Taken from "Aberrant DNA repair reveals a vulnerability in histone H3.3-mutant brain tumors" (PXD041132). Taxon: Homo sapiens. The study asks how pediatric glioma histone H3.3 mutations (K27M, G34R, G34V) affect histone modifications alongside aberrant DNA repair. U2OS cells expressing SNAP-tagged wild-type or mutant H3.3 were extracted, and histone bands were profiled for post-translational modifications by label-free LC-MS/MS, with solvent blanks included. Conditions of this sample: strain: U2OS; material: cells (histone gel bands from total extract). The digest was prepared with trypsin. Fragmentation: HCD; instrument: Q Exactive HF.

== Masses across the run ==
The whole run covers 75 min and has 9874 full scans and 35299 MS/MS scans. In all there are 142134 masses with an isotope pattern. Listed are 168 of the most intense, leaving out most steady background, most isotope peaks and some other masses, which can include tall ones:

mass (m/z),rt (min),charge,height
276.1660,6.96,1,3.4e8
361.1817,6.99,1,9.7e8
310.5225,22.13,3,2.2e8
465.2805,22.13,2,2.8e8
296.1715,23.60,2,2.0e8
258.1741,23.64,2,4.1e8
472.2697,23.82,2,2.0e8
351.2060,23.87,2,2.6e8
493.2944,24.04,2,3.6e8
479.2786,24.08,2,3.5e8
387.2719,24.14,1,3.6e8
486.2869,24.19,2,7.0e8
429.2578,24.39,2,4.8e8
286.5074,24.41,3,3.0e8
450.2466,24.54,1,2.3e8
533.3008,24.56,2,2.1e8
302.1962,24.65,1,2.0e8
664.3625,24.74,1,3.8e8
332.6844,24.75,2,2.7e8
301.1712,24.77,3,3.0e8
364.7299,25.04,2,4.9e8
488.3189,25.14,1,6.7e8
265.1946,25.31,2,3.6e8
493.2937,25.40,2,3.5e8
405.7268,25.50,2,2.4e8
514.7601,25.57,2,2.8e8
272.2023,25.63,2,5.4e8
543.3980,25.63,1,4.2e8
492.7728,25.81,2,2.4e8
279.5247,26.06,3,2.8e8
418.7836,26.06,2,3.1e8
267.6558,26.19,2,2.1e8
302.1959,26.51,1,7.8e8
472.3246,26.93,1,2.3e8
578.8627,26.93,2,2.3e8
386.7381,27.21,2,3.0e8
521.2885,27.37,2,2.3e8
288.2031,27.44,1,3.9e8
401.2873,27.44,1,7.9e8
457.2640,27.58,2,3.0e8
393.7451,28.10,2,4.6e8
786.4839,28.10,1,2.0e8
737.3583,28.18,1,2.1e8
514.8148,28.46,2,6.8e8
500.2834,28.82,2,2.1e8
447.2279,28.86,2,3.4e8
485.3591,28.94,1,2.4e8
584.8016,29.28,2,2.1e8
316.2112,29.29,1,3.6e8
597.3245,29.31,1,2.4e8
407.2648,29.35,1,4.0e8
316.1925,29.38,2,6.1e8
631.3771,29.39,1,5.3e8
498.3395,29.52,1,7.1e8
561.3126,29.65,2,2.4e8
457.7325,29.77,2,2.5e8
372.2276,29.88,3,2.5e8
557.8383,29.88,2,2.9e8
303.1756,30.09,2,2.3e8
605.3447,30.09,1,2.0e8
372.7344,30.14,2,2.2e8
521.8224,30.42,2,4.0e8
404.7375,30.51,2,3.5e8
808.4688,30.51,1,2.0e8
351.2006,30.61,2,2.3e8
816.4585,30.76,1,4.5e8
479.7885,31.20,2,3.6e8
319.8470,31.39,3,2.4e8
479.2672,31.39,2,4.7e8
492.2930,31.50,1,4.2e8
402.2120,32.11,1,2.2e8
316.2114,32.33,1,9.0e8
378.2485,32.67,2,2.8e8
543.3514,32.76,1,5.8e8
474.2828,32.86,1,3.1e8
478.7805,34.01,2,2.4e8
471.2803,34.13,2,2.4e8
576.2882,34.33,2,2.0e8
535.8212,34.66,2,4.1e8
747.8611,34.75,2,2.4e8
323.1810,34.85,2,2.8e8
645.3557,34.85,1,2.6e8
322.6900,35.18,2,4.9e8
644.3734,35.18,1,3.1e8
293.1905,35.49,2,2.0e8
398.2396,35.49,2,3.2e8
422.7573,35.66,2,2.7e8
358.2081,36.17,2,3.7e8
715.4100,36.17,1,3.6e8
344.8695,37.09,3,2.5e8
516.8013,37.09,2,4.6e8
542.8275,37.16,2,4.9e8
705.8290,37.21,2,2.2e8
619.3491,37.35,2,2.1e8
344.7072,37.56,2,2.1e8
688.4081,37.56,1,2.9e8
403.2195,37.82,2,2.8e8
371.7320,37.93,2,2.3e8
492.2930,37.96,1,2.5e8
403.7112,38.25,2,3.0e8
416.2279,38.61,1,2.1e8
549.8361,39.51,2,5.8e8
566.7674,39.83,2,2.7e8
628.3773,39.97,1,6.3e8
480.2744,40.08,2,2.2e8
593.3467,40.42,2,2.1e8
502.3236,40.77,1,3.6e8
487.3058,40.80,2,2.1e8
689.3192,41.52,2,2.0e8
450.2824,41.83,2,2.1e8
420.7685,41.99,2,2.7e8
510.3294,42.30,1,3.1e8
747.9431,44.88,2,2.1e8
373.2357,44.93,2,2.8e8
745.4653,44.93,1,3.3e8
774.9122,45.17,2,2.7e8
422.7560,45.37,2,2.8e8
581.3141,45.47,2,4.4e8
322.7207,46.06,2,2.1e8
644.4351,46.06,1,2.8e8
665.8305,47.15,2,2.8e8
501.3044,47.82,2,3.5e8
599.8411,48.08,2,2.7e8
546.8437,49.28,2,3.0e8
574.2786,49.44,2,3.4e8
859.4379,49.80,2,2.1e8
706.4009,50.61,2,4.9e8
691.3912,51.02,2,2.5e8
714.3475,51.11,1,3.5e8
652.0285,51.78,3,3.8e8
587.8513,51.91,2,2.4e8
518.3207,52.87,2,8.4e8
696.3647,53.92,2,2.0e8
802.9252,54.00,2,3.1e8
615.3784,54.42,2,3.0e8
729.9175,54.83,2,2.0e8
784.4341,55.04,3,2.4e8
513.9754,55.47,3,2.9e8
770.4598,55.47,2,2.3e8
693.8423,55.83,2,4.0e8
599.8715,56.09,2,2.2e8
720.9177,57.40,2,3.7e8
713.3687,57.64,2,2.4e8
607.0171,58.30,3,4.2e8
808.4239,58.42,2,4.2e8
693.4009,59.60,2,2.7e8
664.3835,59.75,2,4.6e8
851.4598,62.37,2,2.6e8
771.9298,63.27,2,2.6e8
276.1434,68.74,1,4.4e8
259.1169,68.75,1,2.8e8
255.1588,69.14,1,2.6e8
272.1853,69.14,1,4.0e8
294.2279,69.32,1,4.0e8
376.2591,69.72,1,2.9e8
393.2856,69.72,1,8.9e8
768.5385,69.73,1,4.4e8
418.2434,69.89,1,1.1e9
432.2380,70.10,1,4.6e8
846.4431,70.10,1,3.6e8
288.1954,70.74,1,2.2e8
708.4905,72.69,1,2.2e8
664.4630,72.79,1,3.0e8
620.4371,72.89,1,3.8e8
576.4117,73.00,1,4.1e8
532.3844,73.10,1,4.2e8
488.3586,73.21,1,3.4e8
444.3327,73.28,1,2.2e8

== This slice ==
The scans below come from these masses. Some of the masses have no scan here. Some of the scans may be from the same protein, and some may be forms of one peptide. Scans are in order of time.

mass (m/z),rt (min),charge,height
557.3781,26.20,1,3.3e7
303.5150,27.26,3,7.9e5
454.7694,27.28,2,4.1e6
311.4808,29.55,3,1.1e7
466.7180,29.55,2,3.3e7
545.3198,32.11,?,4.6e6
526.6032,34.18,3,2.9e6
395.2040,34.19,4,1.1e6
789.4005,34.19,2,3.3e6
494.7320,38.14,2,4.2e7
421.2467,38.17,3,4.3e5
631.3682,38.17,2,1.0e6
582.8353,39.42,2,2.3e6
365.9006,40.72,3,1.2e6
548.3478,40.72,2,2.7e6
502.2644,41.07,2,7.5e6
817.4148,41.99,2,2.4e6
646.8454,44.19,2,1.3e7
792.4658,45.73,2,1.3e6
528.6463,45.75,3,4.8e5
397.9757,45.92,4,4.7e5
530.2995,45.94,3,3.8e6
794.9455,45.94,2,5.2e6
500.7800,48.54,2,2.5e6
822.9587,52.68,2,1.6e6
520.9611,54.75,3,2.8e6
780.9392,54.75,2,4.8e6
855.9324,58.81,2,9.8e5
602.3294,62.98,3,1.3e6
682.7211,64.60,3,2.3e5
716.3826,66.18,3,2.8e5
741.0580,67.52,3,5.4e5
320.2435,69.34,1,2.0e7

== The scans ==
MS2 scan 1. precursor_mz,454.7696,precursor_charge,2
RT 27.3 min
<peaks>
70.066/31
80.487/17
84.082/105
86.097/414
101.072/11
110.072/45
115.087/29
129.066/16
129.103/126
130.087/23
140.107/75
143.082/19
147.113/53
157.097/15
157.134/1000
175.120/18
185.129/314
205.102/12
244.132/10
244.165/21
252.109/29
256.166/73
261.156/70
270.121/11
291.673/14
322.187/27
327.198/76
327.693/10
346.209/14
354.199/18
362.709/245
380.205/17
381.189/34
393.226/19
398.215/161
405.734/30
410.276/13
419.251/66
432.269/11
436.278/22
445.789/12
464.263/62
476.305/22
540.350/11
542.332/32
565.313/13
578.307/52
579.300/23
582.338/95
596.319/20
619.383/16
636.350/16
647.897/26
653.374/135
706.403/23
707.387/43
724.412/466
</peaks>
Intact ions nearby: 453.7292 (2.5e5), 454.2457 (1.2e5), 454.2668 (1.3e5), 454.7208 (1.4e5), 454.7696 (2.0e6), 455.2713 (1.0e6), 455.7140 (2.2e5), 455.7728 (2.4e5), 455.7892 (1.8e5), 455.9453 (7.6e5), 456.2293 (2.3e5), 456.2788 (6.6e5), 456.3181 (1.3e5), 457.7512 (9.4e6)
Ions assigned: 84.082 (immonium K-NH3), 86.097 (immonium L/I), 110.072 (immonium H), 115.087 (internal AA-CO), 129.103 (y1-H2O), 130.087 (y1-NH3), 143.082 (internal AA), 147.113 (y1), 157.134 (a2), 185.129 (b2), 244.132 (y2-NH3), 252.109 (internal HN), 256.166 (b3), 261.156 (y2), 291.673 (y4 2+), 322.187 (internal K(prop)H), 354.199 (y6-NH3 2+), 362.709 (y6 2+), 380.205 (y3-H2O), 381.189 (y3-NH3), 393.226 (internal AK(prop)H), 398.215 (y3), 419.251 (y7 2+), 464.263 (internal AAK(prop)H), 565.313 (y4-NH3), 582.338 (y4), 636.350 (y5-NH3), 653.374 (y5), 707.387 (y6-NH3), 724.412 (y6)
Peptide candidates:
- AIAAK(prop)HNK (confidence 0.90)

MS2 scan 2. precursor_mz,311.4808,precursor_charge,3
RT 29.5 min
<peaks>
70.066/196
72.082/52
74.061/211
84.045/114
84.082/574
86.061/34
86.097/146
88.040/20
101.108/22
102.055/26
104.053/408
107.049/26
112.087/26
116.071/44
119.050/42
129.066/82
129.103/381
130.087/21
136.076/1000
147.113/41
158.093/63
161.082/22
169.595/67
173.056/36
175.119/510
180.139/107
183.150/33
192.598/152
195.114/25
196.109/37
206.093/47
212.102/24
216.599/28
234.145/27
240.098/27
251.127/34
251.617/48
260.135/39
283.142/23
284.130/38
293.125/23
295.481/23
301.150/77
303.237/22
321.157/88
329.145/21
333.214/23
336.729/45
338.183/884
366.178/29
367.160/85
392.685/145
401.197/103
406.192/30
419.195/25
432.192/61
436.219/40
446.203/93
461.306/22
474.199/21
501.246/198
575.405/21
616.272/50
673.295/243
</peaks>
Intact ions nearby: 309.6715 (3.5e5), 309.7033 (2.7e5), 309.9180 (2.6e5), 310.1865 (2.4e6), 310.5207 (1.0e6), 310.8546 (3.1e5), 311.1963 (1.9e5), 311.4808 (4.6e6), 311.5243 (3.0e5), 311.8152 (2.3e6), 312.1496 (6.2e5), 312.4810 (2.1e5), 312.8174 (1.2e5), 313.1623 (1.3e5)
Ions assigned: 84.082 (immonium K-NH3), 88.040 (immonium D), 101.108 (immonium K), 104.053 (immonium M), 112.087 (immonium R-NH3), 136.076 (immonium Y), 158.093 (y1-NH3), 161.082 (y2-NH3 2+), 169.595 (y2 2+), 173.056 (internal GD), 175.119 (y1), 216.599 (b4 2+), 251.127 (y3 2+), 301.150 (internal KGD), 321.157 (y2-NH3), 338.183 (y2), 392.685 (y6-NH3 2+), 401.197 (y6 2+), 432.192 (b4), 501.246 (y3), 616.272 (y4), 673.295 (y5)
Peptide candidates:
- MKGDYYR (confidence 0.99)

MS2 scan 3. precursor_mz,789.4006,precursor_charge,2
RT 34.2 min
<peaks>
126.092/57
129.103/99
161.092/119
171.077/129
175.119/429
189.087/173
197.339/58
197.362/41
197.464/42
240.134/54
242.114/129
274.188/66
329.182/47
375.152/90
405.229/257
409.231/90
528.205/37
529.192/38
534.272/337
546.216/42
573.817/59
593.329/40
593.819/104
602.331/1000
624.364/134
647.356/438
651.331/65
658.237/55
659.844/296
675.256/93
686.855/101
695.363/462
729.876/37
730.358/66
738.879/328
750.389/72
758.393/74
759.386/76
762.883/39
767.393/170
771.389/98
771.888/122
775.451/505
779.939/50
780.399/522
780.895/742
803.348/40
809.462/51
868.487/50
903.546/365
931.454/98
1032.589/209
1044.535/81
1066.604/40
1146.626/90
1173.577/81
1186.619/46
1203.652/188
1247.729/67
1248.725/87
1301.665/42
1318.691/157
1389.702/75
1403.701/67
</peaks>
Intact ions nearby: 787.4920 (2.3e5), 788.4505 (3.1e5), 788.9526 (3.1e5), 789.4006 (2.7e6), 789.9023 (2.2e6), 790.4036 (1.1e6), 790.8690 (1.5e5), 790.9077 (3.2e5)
Ions assigned: 161.092 (a2), 171.077 (b2-H2O), 175.119 (y1), 189.087 (b2), 242.114 (b3-H2O), 274.188 (y2), 375.152 (b4), 405.229 (y3), 528.205 (b6-H2O), 529.192 (b6-NH3), 534.272 (y4), 546.216 (b6), 573.817 (y9 2+), 593.329 (y10-H2O 2+), 593.819 (y10-NH3 2+), 602.331 (y10 2+), 647.356 (y5), 651.331 (y11-NH3 2+), 658.237 (b7-NH3), 659.844 (y11 2+), 675.256 (b7), 686.855 (y12-NH3 2+), 695.363 (y12 2+), 729.876 (y13-H2O 2+), 738.879 (y13 2+), 775.451 (y6), 780.399 (precursor-H2O 2+), 780.895 (precursor-NH3 2+), 803.348 (b8), 903.546 (y7), 931.454 (b9), 1032.589 (y8), 1044.535 (b10), 1146.626 (y9), 1173.577 (b11), 1186.619 (y10-NH3), 1203.652 (y10), 1301.665 (y11-NH3), 1318.691 (y11)
Peptide candidates:
- TSADGNEKKIEMVR (confidence 0.99)

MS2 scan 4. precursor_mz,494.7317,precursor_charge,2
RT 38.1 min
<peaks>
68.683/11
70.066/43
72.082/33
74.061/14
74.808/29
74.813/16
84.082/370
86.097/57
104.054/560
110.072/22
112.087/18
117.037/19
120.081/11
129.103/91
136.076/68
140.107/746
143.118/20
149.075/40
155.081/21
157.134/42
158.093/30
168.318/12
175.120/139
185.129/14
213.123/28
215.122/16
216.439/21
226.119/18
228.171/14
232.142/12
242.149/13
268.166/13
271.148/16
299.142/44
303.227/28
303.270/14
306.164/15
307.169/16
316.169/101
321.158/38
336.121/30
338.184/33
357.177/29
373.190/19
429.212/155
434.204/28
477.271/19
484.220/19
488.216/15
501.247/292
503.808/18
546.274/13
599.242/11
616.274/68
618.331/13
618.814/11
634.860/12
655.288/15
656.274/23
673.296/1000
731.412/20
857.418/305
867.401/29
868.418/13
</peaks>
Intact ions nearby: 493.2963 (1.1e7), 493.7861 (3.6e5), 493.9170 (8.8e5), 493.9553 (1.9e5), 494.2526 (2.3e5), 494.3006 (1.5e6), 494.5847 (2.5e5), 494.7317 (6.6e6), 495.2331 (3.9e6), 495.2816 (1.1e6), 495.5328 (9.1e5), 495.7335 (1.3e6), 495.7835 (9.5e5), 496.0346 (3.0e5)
Compared with scan 2, this peptide measures about 56.03 Da heavier. Recurring here: that scan's y1, y2, y3, y4 and y5. Shifted by that mass, divided by the ion's charge: that scan's b4 to 488.216, y6 2+ to 429.212.
Ions assigned: 104.054 (immonium M), 112.087 (immonium R-NH3), 136.076 (immonium Y), 158.093 (y1-NH3), 175.120 (y1), 242.149 (internal K(prop)G), 299.142 (b2-NH3), 316.169 (b2), 321.158 (y2-NH3), 336.121 (internal GDY), 338.184 (y2), 357.177 (internal K(prop)GD), 373.190 (b3), 429.212 (y6 2+), 484.220 (y3-NH3), 488.216 (b4), 501.247 (y3), 599.242 (y4-NH3), 616.274 (y4), 655.288 (y5-H2O), 656.274 (y5-NH3), 673.296 (y5), 857.418 (y6)
Peptide candidates:
- MK(prop)GDYYR (confidence 0.90)

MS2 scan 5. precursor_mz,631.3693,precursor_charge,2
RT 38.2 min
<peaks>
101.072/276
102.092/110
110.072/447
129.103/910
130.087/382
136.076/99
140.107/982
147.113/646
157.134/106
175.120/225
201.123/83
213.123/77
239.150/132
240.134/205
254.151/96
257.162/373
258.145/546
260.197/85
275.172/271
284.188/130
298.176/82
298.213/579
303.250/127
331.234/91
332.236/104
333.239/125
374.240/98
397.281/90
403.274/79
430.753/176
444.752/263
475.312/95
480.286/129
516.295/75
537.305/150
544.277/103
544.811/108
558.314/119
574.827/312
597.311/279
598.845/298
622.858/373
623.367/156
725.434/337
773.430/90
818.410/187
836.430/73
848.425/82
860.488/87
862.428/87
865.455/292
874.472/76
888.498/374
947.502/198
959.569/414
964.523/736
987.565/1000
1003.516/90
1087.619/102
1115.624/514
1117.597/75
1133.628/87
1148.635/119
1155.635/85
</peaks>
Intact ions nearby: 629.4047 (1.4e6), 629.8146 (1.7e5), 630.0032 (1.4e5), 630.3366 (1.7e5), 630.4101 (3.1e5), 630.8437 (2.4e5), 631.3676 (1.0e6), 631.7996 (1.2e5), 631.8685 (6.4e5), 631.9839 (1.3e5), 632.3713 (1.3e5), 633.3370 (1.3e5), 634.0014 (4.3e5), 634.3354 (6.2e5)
Ions assigned: 101.072 (immonium Q), 129.103 (y1-H2O), 130.087 (y1-NH3), 136.076 (immonium Y), 147.113 (y1), 257.162 (y2-H2O), 258.145 (y2-NH3), 275.172 (y2), 298.213 (b2), 374.240 (y3), 397.281 (b3), 444.752 (b7 2+), 537.305 (y4), 558.314 (b9 2+), 574.827 (y9 2+), 622.858 (precursor-NH3 2+), 725.434 (b6), 848.425 (y7-NH3), 865.455 (y7), 888.498 (b7), 947.502 (y8-NH3), 959.569 (a8), 964.523 (y8), 987.565 (b8), 1115.624 (b9)
Peptide candidates:
- IK(prop)VGRDYVQK (confidence 0.90)

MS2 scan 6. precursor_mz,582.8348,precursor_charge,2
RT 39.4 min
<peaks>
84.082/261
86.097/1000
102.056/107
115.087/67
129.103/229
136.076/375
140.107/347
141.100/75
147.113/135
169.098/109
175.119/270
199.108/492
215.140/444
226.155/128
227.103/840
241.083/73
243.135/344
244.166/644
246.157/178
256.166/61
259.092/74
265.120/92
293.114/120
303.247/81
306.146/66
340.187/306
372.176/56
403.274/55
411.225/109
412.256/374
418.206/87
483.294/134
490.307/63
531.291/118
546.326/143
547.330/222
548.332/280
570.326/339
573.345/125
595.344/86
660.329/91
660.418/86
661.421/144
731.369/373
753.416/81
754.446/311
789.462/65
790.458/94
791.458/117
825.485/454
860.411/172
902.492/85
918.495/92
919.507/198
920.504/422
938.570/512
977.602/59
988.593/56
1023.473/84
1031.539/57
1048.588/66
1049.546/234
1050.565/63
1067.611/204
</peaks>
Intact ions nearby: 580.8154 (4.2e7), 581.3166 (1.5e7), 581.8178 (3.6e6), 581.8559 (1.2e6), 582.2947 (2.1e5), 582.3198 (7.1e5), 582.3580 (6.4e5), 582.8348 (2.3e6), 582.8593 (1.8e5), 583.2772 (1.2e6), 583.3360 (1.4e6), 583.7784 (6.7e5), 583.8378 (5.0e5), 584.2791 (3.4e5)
Ions assigned: 84.082 (immonium K-NH3), 86.097 (immonium L/I), 102.056 (immonium E), 129.103 (y1-H2O), 147.113 (y1), 169.098 (internal AP), 199.108 (a2), 215.140 (internal EL-CO), 226.155 (y2-H2O), 227.103 (b2), 243.135 (internal EL), 244.166 (y2), 256.166 (internal AK(prop)), 340.187 (b3), 411.225 (b4), 412.256 (y4), 483.294 (y5), 570.326 (y6), 595.344 (b5), 753.416 (b7), 754.446 (y7), 825.485 (y8), 938.570 (y9), 1067.611 (y10)
Peptide candidates:
- PELAK(prop)SAPAPK (confidence 0.90)

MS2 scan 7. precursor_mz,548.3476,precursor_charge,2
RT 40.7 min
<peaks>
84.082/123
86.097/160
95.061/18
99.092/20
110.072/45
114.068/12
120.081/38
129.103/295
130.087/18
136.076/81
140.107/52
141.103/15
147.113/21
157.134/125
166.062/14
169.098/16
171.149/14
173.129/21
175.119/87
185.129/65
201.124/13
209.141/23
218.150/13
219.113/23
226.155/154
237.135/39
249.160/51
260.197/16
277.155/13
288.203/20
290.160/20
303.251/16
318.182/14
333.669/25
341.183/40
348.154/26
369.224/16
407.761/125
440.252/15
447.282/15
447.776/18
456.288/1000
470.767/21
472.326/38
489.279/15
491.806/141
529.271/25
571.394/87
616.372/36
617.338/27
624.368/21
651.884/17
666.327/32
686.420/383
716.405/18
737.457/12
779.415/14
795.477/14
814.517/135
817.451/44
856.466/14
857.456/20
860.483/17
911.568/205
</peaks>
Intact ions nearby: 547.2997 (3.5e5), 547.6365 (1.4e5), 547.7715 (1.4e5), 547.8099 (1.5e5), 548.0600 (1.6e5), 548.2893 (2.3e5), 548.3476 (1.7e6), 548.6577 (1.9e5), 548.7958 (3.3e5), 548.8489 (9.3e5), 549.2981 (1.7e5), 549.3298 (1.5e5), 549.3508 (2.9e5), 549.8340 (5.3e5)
Ions assigned: 84.082 (immonium K-NH3), 86.097 (immonium L/I), 141.103 (internal AP-CO), 157.134 (a2), 169.098 (internal AP), 175.119 (y1), 185.129 (b2), 226.155 (internal PK), 288.203 (y2), 341.183 (internal PKD), 407.761 (y6 2+), 440.252 (internal PKDV), 447.282 (y7-H2O 2+), 447.776 (y7-NH3 2+), 456.288 (y7 2+), 472.326 (y3), 491.806 (y8 2+), 571.394 (y4), 624.368 (b6), 686.420 (y5), 737.457 (internal PKDVK(prop)I), 814.517 (y6), 911.568 (y7)
Peptide candidates:
- LAPKDVK(prop)IR (confidence 0.90)

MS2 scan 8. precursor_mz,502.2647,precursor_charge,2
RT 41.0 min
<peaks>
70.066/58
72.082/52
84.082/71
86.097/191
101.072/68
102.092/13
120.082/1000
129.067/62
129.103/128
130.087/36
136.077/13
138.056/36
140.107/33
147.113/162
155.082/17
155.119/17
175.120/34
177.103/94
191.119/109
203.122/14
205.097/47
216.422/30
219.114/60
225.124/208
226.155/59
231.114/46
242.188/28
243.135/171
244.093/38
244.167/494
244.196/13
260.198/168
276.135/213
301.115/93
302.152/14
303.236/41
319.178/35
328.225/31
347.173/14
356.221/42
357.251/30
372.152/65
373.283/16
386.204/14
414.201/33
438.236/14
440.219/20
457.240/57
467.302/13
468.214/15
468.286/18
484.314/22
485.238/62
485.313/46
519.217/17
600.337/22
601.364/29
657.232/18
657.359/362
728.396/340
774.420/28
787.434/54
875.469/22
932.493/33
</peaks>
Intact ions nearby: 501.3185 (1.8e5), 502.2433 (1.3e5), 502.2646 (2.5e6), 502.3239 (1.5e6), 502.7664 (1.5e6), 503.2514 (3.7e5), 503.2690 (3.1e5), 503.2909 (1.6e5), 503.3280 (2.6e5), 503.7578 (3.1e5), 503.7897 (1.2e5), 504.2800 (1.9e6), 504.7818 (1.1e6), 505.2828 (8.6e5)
Ions assigned: 70.066 (immonium P), 84.082 (immonium K-NH3), 86.097 (immonium L/I), 101.072 (a2), 120.082 (immonium F), 129.067 (b2), 129.103 (y1-H2O), 130.087 (y1-NH3), 147.113 (y1), 177.103 (internal GF-CO), 191.119 (internal FA-CO), 205.097 (internal GF), 219.114 (internal FA), 226.155 (y2-H2O), 244.093 (internal DQ), 244.167 (y2), 276.135 (b3), 301.115 (internal GDQ), 319.178 (a4), 347.173 (b4), 357.251 (y3), 372.152 (internal AGDQ), 414.201 (internal GDQI), 438.236 (y8 2+), 467.302 (y4-H2O), 468.286 (y4-NH3), 485.313 (y4), 519.217 (b6), 600.337 (y5), 657.359 (y6), 728.396 (y7), 875.469 (y8), 932.493 (y9)
Peptide candidates:
- AGFAGDQIPK (confidence 0.99)

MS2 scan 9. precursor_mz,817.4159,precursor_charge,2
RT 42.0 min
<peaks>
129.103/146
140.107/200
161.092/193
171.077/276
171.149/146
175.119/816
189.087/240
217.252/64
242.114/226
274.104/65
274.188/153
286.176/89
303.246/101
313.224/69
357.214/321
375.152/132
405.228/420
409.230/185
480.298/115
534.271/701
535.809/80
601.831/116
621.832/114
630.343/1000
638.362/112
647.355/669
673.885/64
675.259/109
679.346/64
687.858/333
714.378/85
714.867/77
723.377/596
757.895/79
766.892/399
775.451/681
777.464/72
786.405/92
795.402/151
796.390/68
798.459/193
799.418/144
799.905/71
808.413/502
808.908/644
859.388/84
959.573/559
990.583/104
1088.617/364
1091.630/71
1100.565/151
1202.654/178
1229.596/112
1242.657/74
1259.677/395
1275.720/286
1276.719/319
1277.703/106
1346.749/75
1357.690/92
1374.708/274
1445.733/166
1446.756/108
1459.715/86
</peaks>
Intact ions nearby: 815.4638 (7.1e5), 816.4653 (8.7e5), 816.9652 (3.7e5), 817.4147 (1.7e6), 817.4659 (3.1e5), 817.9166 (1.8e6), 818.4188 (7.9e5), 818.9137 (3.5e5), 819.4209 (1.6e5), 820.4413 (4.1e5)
Compared with scan 3, this peptide measures about 56.03 Da heavier. Recurring here: that scan's b4, b7, y1, y2, y3, y4, y5 and y6. Moved by the same mass: scan 3's b8 to 859.388, b10 to 1100.565, b11 to 1229.596, y7 to 959.573, y8 to 1088.617.
Ions assigned: 161.092 (a2), 171.077 (b2-H2O), 175.119 (y1), 189.087 (b2), 242.114 (b3-H2O), 274.104 (internal SAD), 274.188 (y2), 313.224 (internal K(prop)K), 375.152 (b4), 405.228 (y3), 534.271 (y4), 535.809 (y8-H2O 2+), 601.831 (y9 2+), 621.832 (y10-NH3 2+), 630.343 (y10 2+), 647.355 (y5), 675.259 (b7), 679.346 (y11-NH3 2+), 687.858 (y11 2+), 714.378 (y12-H2O 2+), 714.867 (y12-NH3 2+), 723.377 (y12 2+), 757.895 (y13-H2O 2+), 766.892 (y13 2+), 775.451 (y6), 808.413 (precursor-H2O 2+), 808.908 (precursor-NH3 2+), 859.388 (b8), 959.573 (y7), 1088.617 (y8), 1100.565 (b10), 1202.654 (y9), 1229.596 (b11), 1242.657 (y10-NH3), 1259.677 (y10), 1357.690 (y11-NH3), 1374.708 (y11), 1445.733 (y12), 1459.715 (b13)
Peptide candidates:
- TSADGNEK(prop)KIEMVR (confidence 0.90)

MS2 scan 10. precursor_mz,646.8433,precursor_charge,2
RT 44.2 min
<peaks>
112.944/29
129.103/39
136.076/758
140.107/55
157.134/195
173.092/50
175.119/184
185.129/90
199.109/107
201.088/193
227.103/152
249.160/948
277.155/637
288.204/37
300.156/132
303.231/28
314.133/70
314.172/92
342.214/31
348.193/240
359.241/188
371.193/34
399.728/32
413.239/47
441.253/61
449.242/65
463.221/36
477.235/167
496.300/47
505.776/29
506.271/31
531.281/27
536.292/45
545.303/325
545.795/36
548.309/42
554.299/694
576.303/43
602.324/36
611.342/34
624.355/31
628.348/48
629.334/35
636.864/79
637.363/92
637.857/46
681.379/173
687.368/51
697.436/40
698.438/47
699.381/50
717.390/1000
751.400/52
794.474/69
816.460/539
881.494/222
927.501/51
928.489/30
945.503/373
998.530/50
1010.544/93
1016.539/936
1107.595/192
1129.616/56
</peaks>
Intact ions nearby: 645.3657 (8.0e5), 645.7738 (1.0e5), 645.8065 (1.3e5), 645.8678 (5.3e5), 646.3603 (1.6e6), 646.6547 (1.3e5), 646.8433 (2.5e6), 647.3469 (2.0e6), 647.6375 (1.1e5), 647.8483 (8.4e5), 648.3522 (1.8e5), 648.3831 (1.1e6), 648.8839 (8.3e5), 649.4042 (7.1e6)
Ions assigned: 136.076 (immonium Y), 157.134 (internal LA-CO), 173.092 (internal AT), 175.119 (y1), 185.129 (internal LA), 201.088 (internal AE), 249.160 (a2), 277.155 (b2), 300.156 (internal AEV), 314.172 (internal EK(prop)), 342.214 (y2-NH3), 348.193 (b3), 359.241 (y2), 371.193 (internal GEK(prop)), 399.728 (y7-H2O 2+), 413.239 (internal LAEV), 449.242 (a4), 477.235 (b4), 545.303 (y4), 548.309 (a5), 576.303 (b5), 628.348 (y5-H2O), 629.334 (b6-H2O), 699.381 (y6-H2O), 717.390 (y6), 816.460 (y7), 945.503 (y8), 998.530 (y9-H2O), 1016.539 (y9), 1129.616 (y10)
Peptide candidates:
- YLAEVATGEK(prop)R (confidence 0.90)

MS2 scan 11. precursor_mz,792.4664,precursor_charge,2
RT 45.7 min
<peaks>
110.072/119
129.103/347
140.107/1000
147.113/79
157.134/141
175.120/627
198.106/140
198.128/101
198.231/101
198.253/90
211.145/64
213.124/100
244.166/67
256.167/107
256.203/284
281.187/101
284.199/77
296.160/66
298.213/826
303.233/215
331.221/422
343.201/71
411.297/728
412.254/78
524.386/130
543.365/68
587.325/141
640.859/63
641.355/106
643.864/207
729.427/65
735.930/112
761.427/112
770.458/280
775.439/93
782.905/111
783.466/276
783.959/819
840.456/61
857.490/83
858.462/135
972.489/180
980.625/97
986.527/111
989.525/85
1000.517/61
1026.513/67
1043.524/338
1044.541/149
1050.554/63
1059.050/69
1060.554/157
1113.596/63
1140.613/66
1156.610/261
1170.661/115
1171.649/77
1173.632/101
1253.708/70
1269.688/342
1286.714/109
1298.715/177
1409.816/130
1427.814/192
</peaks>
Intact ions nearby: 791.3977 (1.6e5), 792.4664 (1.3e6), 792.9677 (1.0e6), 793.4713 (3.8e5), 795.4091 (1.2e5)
Ions assigned: 175.120 (y1), 281.187 (b2-NH3), 298.213 (b2), 331.221 (y2), 411.297 (b3), 412.254 (b7 2+), 524.386 (b4), 587.325 (y10 2+), 643.864 (y11 2+), 735.930 (y12 2+), 761.427 (y6), 783.466 (precursor-H2O 2+), 783.959 (precursor-NH3 2+), 972.489 (y8-NH3), 989.525 (y8), 1043.524 (y9-NH3), 1060.554 (y9), 1156.610 (y10-NH3), 1173.632 (y10), 1253.708 (b11), 1269.688 (y11-NH3), 1286.714 (y11), 1409.816 (b12)
Peptide candidates:
- LK(prop)LIANNTTVERR (confidence 0.90)

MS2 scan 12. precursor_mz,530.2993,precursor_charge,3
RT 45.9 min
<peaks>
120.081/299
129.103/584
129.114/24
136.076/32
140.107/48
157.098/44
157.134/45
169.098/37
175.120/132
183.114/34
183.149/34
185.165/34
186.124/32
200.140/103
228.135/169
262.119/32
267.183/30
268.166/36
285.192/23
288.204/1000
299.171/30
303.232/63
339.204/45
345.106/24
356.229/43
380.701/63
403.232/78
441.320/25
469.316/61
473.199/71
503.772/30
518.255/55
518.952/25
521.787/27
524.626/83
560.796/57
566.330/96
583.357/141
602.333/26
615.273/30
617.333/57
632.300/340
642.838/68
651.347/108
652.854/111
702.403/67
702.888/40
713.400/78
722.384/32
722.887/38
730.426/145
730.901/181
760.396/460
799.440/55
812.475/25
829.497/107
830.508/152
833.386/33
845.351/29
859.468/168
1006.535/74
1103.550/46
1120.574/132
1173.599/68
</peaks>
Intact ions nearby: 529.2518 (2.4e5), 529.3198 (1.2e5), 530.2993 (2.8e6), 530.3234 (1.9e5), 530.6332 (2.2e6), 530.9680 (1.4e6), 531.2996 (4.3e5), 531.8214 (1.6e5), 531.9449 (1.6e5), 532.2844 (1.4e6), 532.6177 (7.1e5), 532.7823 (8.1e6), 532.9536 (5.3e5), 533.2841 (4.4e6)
Ions assigned: 120.081 (immonium F), 129.103 (internal GV-CO), 129.114 (immonium R), 157.098 (internal GV), 169.098 (b2-NH3), 175.120 (y1), 186.124 (b2), 200.140 (internal IN-CO), 228.135 (internal IN), 262.119 (internal NF), 267.183 (b3-H2O), 268.166 (b3-NH3), 285.192 (b3), 288.204 (y2), 299.171 (internal AIN), 339.204 (b4-NH3), 345.106 (internal NDD), 356.229 (b4), 380.701 (y6 2+), 403.232 (y3), 441.320 (a5), 469.316 (b5), 473.199 (internal KNDD), 503.772 (y8 2+), 518.255 (y4), 524.626 (precursor-NH3 3+), 560.796 (y9 2+), 566.330 (b6-NH3), 583.357 (b6), 615.273 (y5-NH3), 617.333 (y10 2+), 632.300 (y5), 642.838 (b12-NH3 2+), 651.347 (b12 2+), 652.854 (y11 2+), 713.400 (b7-NH3), 722.384 (y13-NH3 2+), 722.887 (y13-NH3 2+ isotope), 730.426 (b7), 730.901 (y13 2+), 760.396 (y6), 812.475 (b8-NH3), 829.497 (b8), 859.468 (y7), 1006.535 (y8), 1103.550 (y9-NH3), 1120.574 (y9)
Peptide candidates:
- KGVAINFVKNDDIR (confidence 0.99)

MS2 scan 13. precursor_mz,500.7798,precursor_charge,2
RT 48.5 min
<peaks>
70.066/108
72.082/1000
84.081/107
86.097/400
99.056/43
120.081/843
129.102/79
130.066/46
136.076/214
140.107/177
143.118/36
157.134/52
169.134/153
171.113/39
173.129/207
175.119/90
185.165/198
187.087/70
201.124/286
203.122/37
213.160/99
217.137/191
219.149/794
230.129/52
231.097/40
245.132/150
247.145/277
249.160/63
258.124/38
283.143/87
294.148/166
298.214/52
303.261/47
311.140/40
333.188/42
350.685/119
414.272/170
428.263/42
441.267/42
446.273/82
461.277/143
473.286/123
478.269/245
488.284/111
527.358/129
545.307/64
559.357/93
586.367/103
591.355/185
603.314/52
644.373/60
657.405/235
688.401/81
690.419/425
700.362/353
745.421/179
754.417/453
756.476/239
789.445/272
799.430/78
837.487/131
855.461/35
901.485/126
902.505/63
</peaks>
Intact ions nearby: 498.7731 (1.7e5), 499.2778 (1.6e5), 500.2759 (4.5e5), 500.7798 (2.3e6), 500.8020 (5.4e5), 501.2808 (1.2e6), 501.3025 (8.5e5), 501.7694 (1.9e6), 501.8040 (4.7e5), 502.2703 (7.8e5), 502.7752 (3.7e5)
Ions assigned: 72.082 (immonium V), 84.081 (immonium K-NH3), 86.097 (immonium L/I), 120.081 (immonium F), 129.102 (y1-H2O), 136.076 (immonium Y), 219.149 (a2), 247.145 (b2), 283.143 (internal FY-CO), 294.148 (y2), 298.214 (internal LK(prop)), 311.140 (internal FY), 414.272 (y3-CH4SO), 461.277 (internal YLK(prop)), 478.269 (y3), 527.358 (y4-CH4SO), 591.355 (y4), 690.419 (y5-CH4SO), 754.417 (y5), 837.487 (y6-CH4SO), 901.485 (y6)
Peptide candidates:
- VFYLK(prop)M(ox)K (confidence 0.90)

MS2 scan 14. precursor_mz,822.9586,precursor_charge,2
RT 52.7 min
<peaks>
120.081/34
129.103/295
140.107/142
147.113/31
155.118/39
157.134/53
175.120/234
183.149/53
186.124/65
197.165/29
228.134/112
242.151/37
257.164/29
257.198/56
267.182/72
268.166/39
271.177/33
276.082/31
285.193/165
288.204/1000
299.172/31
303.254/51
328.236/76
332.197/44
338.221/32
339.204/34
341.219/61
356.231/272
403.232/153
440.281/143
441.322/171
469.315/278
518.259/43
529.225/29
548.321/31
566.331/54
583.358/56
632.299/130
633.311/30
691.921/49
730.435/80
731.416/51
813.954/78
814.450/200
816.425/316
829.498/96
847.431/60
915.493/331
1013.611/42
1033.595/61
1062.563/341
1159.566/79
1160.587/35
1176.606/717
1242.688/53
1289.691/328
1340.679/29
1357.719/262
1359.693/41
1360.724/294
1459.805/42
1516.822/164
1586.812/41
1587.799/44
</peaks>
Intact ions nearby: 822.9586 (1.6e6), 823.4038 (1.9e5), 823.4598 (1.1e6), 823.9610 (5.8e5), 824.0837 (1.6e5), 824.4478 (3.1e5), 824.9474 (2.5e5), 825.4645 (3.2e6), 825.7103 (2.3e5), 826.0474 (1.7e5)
Against scan 12, the neutral mass is about 56.03 Da heavier. Shared peaks include scan 12's b6, b7, b8, y1, y2, y3, y4 and y5. Shifted by that mass: that scan's y6 to 816.425, y7 to 915.493, y8 to 1062.563, y9 to 1176.606.
Ions assigned: 120.081 (immonium F), 175.120 (y1), 186.124 (b2), 228.134 (internal IN), 257.198 (a3), 267.182 (b3-H2O), 268.166 (b3-NH3), 271.177 (y2-NH3), 285.193 (b3), 288.204 (y2), 299.172 (internal K(prop)N), 328.236 (a4), 338.221 (b4-H2O), 339.204 (b4-NH3), 341.219 (internal GVAI), 356.231 (b4), 403.232 (y3), 441.322 (a5), 469.315 (b5), 518.259 (y4), 529.225 (internal K(prop)NDD), 566.331 (b6-NH3), 583.358 (b6), 632.299 (y5), 730.435 (b7), 813.954 (precursor-H2O 2+), 814.450 (precursor-NH3 2+), 816.425 (y6), 829.498 (b8), 915.493 (y7), 1013.611 (b9), 1062.563 (y8), 1176.606 (y9), 1242.688 (b11), 1289.691 (y10), 1340.679 (b12-NH3), 1357.719 (b12), 1360.724 (y11), 1459.805 (y12), 1516.822 (y13)
Peptide candidates:
- KGVAINFVK(prop)NDDIR (confidence 0.90)

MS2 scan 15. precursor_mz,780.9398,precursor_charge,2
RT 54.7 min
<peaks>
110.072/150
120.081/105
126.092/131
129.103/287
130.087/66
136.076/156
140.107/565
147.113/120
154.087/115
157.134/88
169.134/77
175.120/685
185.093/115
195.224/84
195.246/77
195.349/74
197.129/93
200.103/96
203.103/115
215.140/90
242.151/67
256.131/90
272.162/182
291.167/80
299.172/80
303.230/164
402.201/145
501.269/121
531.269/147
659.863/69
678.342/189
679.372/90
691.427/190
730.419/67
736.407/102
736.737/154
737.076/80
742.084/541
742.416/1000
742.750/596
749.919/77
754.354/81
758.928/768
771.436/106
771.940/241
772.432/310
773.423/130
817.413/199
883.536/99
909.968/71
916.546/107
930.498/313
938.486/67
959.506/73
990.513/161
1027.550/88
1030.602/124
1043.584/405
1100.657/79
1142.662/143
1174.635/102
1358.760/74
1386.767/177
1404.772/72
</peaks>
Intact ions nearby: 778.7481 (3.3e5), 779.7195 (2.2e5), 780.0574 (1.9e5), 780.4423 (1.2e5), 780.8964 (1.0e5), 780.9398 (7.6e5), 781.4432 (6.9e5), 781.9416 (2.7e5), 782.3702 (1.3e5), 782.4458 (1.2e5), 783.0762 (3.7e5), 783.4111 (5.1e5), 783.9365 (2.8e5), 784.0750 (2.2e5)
Ions assigned: 120.081 (immonium F), 175.120 (y1), 185.093 (b2-H2O), 203.103 (b2), 256.131 (b3-H2O), 299.172 (internal AQV), 402.201 (b4), 501.269 (b5), 531.269 (y4), 678.342 (y5), 730.419 (y12 2+), 771.940 (precursor-H2O 2+), 772.432 (precursor-NH3 2+), 817.413 (y6-NH3), 883.536 (b8), 930.498 (y7-NH3), 1030.602 (b9), 1043.584 (y8-NH3), 1142.662 (y9-NH3), 1358.760 (y11), 1386.767 (b12)
Peptide candidates:
- TTAQVLIRFPMQR (confidence 0.99)

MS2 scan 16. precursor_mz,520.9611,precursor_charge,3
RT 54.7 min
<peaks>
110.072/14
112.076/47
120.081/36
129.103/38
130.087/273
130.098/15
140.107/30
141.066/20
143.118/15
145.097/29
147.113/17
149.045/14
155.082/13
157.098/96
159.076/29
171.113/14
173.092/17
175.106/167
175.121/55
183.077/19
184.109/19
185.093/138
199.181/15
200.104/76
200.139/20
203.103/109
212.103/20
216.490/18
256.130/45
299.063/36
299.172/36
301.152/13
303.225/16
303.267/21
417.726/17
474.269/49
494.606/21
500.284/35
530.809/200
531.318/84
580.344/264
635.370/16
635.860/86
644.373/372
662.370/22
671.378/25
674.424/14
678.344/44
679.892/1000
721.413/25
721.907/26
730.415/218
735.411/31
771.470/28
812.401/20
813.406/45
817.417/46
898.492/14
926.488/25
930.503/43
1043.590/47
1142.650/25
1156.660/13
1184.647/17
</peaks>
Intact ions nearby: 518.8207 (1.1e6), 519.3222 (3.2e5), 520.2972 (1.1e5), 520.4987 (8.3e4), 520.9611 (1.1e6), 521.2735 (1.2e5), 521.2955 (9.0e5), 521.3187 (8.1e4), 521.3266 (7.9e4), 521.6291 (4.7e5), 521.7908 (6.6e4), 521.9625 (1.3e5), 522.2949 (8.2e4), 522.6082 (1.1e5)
Same neutral mass as scan 15, in a different charge state and at about the same time. Recurring here: scan 15's b2, y1, y5 and y12 2+.
Ions assigned: 120.081 (immonium F), 145.097 (internal TA-CO), 155.082 (internal TA-H2O), 173.092 (internal TA), 175.106 (a2), 175.121 (y1), 185.093 (b2-H2O), 200.104 (internal AQ), 203.103 (b2), 256.130 (b3-H2O), 299.172 (internal AQV), 301.152 (internal TAQ), 417.726 (y6 2+), 474.269 (y7 2+), 530.809 (y8 2+), 580.344 (y9 2+), 635.860 (y10-NH3 2+), 644.373 (y10 2+), 671.378 (y11-NH3 2+), 678.344 (y5), 679.892 (y11 2+), 721.413 (y12-H2O 2+), 721.907 (y12-NH3 2+), 730.415 (y12 2+), 817.417 (y6-NH3), 930.503 (y7-NH3), 1043.590 (y8-NH3), 1142.650 (y9-NH3)
Peptide candidates:
- TTAQVLIRFPMQR (confidence 0.99)

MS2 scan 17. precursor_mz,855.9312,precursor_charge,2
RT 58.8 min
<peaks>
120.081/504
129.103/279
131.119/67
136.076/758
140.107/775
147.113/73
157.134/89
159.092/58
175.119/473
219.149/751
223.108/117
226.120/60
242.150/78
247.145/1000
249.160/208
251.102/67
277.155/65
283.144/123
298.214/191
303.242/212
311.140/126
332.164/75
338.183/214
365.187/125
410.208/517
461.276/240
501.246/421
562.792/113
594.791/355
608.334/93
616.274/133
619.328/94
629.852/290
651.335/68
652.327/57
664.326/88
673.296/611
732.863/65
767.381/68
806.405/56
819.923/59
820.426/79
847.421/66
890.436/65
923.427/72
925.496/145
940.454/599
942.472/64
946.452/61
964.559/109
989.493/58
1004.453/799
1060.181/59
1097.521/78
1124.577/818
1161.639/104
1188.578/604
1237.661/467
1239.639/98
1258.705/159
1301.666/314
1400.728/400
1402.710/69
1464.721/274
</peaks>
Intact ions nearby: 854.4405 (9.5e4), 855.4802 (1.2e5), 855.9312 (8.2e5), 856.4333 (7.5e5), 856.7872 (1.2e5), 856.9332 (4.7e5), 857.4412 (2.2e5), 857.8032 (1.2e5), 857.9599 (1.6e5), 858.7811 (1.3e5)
Compared with scan 13, this peptide measures about 710.30 Da heavier. Recurring here: that scan's b2. Shifted by that mass: scan 13's y2 to 1004.453 (y7 here), y3 to 1188.578 (y8 here), y4 to 1301.666 (y9 here), y5 to 1464.721 (y10 here).
Ions assigned: 120.081 (immonium F), 136.076 (immonium Y), 175.119 (y1), 219.149 (a2), 242.150 (internal K(prop)G), 247.145 (b2), 249.160 (internal YL-CO), 277.155 (internal YL), 283.144 (internal FY-CO), 298.214 (internal LK(prop)), 311.140 (internal FY), 332.164 (internal K(prop)M(ox)), 338.183 (y2), 410.208 (b3), 461.276 (internal YLK(prop)), 501.246 (y3), 562.792 (y8-CH4SO 2+), 594.791 (y8 2+), 616.274 (y4), 651.335 (y9 2+), 673.296 (y5), 732.863 (y10 2+), 806.405 (y11 2+), 847.421 (precursor-NH3 2+), 940.454 (y7-CH4SO), 1004.453 (y7), 1124.577 (y8-CH4SO), 1188.578 (y8), 1237.661 (y9-CH4SO), 1301.666 (y9), 1400.728 (y10-CH4SO), 1464.721 (y10)
Peptide candidates:
- VFYLK(prop)M(ox)K(prop)GDYYR (confidence 0.90)

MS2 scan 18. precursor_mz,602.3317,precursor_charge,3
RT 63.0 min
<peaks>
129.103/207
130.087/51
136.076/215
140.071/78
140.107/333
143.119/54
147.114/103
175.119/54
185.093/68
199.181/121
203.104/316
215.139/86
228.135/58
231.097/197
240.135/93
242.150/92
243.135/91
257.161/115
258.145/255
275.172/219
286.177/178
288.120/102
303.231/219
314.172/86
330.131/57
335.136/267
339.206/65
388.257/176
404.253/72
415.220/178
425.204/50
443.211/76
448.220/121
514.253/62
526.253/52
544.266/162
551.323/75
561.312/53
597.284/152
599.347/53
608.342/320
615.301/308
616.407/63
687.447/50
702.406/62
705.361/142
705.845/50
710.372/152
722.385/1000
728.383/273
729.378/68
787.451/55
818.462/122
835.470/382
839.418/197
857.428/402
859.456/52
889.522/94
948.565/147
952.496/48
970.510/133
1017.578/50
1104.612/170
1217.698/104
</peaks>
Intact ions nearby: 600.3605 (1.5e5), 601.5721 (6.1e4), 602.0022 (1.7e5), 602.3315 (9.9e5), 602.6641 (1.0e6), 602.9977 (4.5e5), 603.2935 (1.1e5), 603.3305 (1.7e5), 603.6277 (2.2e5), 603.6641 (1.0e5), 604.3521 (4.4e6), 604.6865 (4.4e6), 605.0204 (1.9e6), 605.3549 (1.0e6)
Ions assigned: 129.103 (y1-H2O), 130.087 (y1-NH3), 136.076 (immonium Y), 147.114 (y1), 215.139 (internal LE-CO), 228.135 (internal IN), 242.150 (internal IQ), 243.135 (internal LE), 257.161 (y2-H2O), 258.145 (y2-NH3), 275.172 (y2), 286.177 (b2), 314.172 (internal K(prop)E), 330.131 (internal EEA), 335.136 (internal NGY), 388.257 (y3), 415.220 (b3), 448.220 (internal INGY), 514.253 (internal K(prop)EEA), 526.253 (b4-H2O), 544.266 (b4), 551.323 (y4), 597.284 (b5-H2O), 608.342 (y5), 615.301 (b5), 705.361 (y6-NH3), 710.372 (b6-H2O), 722.385 (y6), 728.383 (b6), 835.470 (y7), 839.418 (b7-H2O), 857.428 (b7), 952.496 (b8-H2O), 970.510 (b8)
Peptide candidates:
- TK(prop)EEALELINGYIQK (confidence 0.70)

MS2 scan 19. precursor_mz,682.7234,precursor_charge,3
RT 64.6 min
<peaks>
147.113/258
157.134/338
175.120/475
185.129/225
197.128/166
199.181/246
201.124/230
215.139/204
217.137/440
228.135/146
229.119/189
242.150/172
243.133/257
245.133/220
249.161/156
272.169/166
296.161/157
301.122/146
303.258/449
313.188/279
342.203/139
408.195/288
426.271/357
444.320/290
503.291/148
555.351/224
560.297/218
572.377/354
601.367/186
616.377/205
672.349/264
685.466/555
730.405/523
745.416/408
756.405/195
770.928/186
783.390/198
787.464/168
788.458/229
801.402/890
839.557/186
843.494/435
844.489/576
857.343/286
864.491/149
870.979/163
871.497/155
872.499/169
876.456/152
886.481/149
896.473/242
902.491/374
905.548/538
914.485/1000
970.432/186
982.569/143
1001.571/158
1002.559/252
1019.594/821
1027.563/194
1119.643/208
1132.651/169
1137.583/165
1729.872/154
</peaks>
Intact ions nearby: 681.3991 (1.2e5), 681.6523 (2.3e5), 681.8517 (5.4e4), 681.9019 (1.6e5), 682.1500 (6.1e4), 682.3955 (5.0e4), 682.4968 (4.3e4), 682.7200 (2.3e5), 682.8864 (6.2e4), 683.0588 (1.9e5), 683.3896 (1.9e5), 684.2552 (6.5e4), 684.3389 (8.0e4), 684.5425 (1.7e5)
Ions assigned: 147.113 (y1), 426.271 (internal IQK(prop)), 444.320 (y3), 555.351 (y4-NH3), 572.377 (y4), 685.466 (y5), 783.390 (b7-H2O), 801.402 (b7), 844.489 (y14 2+), 896.473 (b8-H2O), 905.548 (y7), 914.485 (b8), 1002.559 (y8-NH3), 1019.594 (y8), 1027.563 (b9)
Peptide candidates:
- TKEEALELINGYIQK(prop)IK (confidence 0.90)

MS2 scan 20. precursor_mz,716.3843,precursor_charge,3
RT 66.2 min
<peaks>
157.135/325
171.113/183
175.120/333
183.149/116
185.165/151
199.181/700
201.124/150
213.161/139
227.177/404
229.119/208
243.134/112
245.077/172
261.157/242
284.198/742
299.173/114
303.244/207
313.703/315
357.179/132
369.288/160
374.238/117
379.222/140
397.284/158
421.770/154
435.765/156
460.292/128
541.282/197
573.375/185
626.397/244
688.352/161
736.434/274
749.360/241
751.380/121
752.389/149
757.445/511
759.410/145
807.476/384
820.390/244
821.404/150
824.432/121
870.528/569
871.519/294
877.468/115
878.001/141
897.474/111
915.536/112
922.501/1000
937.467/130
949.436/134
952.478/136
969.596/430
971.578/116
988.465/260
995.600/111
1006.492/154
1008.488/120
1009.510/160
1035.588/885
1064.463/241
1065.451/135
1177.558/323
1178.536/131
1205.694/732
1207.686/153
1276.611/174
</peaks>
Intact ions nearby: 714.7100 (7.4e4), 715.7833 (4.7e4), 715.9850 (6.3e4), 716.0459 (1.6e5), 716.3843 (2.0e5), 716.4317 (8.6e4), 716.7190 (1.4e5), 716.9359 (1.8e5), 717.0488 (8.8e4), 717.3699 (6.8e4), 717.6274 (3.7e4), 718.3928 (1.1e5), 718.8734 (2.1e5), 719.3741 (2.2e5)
Ions assigned: 261.157 (y2), 313.703 (b5 2+), 374.238 (y3), 379.222 (b6 2+), 435.765 (b7 2+), 626.397 (b5), 749.360 (y6), 757.445 (b6), 820.390 (y7), 870.528 (b7), 949.436 (y8), 969.596 (b8), 1064.463 (y9), 1177.558 (y10), 1276.611 (y11)
Peptide candidates:
- TRAIK(prop)MLVLDEADEMLNK picked at isotope +1 (confidence 0.90)

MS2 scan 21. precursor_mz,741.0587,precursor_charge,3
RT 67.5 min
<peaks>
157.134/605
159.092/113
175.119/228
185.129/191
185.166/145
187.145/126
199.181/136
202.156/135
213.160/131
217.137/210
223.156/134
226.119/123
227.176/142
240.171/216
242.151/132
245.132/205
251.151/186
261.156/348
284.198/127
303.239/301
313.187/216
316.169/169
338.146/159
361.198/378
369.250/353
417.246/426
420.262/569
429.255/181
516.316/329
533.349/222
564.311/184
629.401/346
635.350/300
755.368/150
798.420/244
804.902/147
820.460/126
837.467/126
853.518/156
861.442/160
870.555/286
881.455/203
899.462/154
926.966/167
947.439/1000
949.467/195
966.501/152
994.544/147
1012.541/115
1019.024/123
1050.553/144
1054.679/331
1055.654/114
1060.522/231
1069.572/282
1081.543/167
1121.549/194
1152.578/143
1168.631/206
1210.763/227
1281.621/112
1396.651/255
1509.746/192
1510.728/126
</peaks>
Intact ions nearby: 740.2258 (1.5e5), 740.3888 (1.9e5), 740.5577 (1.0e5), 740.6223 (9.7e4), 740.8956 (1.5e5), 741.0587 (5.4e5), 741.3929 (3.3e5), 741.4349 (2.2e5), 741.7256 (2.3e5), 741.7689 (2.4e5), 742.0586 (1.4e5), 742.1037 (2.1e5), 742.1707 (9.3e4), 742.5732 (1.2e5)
Ions assigned: 157.134 (a2), 185.129 (b2), 369.250 (b3), 429.255 (internal IK(prop)M), 755.368 (y13 2+), 804.902 (y14 2+), 837.467 (y7), 861.442 (y15 2+), 926.966 (y16 2+), 966.501 (y8), 1019.024 (y17 2+), 1081.543 (y9), 1152.578 (y10), 1281.621 (y11), 1396.651 (y12), 1509.746 (y13)
Peptide candidates:
- AIK(prop)MLVLDEADEMLNKGFK (confidence 0.90)

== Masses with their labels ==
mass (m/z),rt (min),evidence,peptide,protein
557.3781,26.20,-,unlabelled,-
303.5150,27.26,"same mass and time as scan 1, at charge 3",AIAAK(prop)HNK,AKR1B1
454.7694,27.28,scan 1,AIAAK(prop)HNK,AKR1B1
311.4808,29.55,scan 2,MKGDYYR,YWHAG (or a close relative)
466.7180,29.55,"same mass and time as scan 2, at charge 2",MKGDYYR,YWHAG (or a close relative)
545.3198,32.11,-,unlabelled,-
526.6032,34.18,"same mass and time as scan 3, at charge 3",TSADGNEKKIEMVR,YWHAG
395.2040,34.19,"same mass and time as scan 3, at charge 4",TSADGNEKKIEMVR,YWHAG
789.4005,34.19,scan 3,TSADGNEKKIEMVR,YWHAG
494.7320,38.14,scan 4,MK(prop)GDYYR,YWHAG (or a close relative)
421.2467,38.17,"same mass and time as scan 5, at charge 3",IK(prop)VGRDYVQK,MYH9 (or a close relative)
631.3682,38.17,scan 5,IK(prop)VGRDYVQK,MYH9 (or a close relative)
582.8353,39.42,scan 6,PELAK(prop)SAPAPK,H2BC13
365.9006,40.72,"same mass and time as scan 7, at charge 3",LAPKDVK(prop)IR,ACTR1A
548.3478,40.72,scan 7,LAPKDVK(prop)IR,ACTR1A
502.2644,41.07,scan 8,AGFAGDQIPK,ACTR1A (or a close relative)
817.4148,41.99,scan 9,TSADGNEK(prop)KIEMVR,YWHAG
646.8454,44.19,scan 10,YLAEVATGEK(prop)R,YWHAG
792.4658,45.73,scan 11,LK(prop)LIANNTTVERR,ACTL6A
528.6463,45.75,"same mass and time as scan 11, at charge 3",LK(prop)LIANNTTVERR,ACTL6A
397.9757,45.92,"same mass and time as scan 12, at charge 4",KGVAINFVKNDDIR,EIF4A3
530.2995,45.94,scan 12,KGVAINFVKNDDIR,EIF4A3
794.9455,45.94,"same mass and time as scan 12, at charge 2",KGVAINFVKNDDIR,EIF4A3
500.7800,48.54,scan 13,VFYLK(prop)M(ox)K,YWHAG (or a close relative)
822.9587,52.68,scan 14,KGVAINFVK(prop)NDDIR,EIF4A3
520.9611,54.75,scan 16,TTAQVLIRFPMQR,AKR1B1
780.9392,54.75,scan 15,TTAQVLIRFPMQR,AKR1B1
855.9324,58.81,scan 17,VFYLK(prop)M(ox)K(prop)GDYYR,YWHAG (or a close relative)
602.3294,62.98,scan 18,TK(prop)EEALELINGYIQK (uncertain),"PIN1, if the peptide is right"
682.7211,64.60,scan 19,TKEEALELINGYIQK(prop)IK,PIN1
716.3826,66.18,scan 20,TRAIK(prop)MLVLDEADEMLNK picked at isotope +1,EIF4A3
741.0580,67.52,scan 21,AIK(prop)MLVLDEADEMLNKGFK,EIF4A3
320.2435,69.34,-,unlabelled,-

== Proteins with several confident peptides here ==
- Scans 1, 15 and 16: 2 peptides of Aldo-keto reductase family 1 member B1 (AKR1B1, P15121). These scans cover residues 236-256 of its 316 residues.
- Scans 2, 3, 4, 9, 10, 13 and 17: 5 peptides of 14-3-3 protein gamma (YWHAG, P61981). These scans cover residues 70-83 and 121-143 of its 247 residues. 3 of the peptides could also come from a close relative.
- Scans 7 and 8: 2 peptides of Alpha-centractin (ACTR1A, P61163). These scans cover residues 23-32 and 321-329 of its 376 residues. 1 of the peptides could also come from a close relative.
- Scans 12, 14, 20 and 21: 3 peptides of Eukaryotic initiation factor 4A-III (EIF4A3, P38919). These scans cover residues 178-198 and 374-387 of its 411 residues.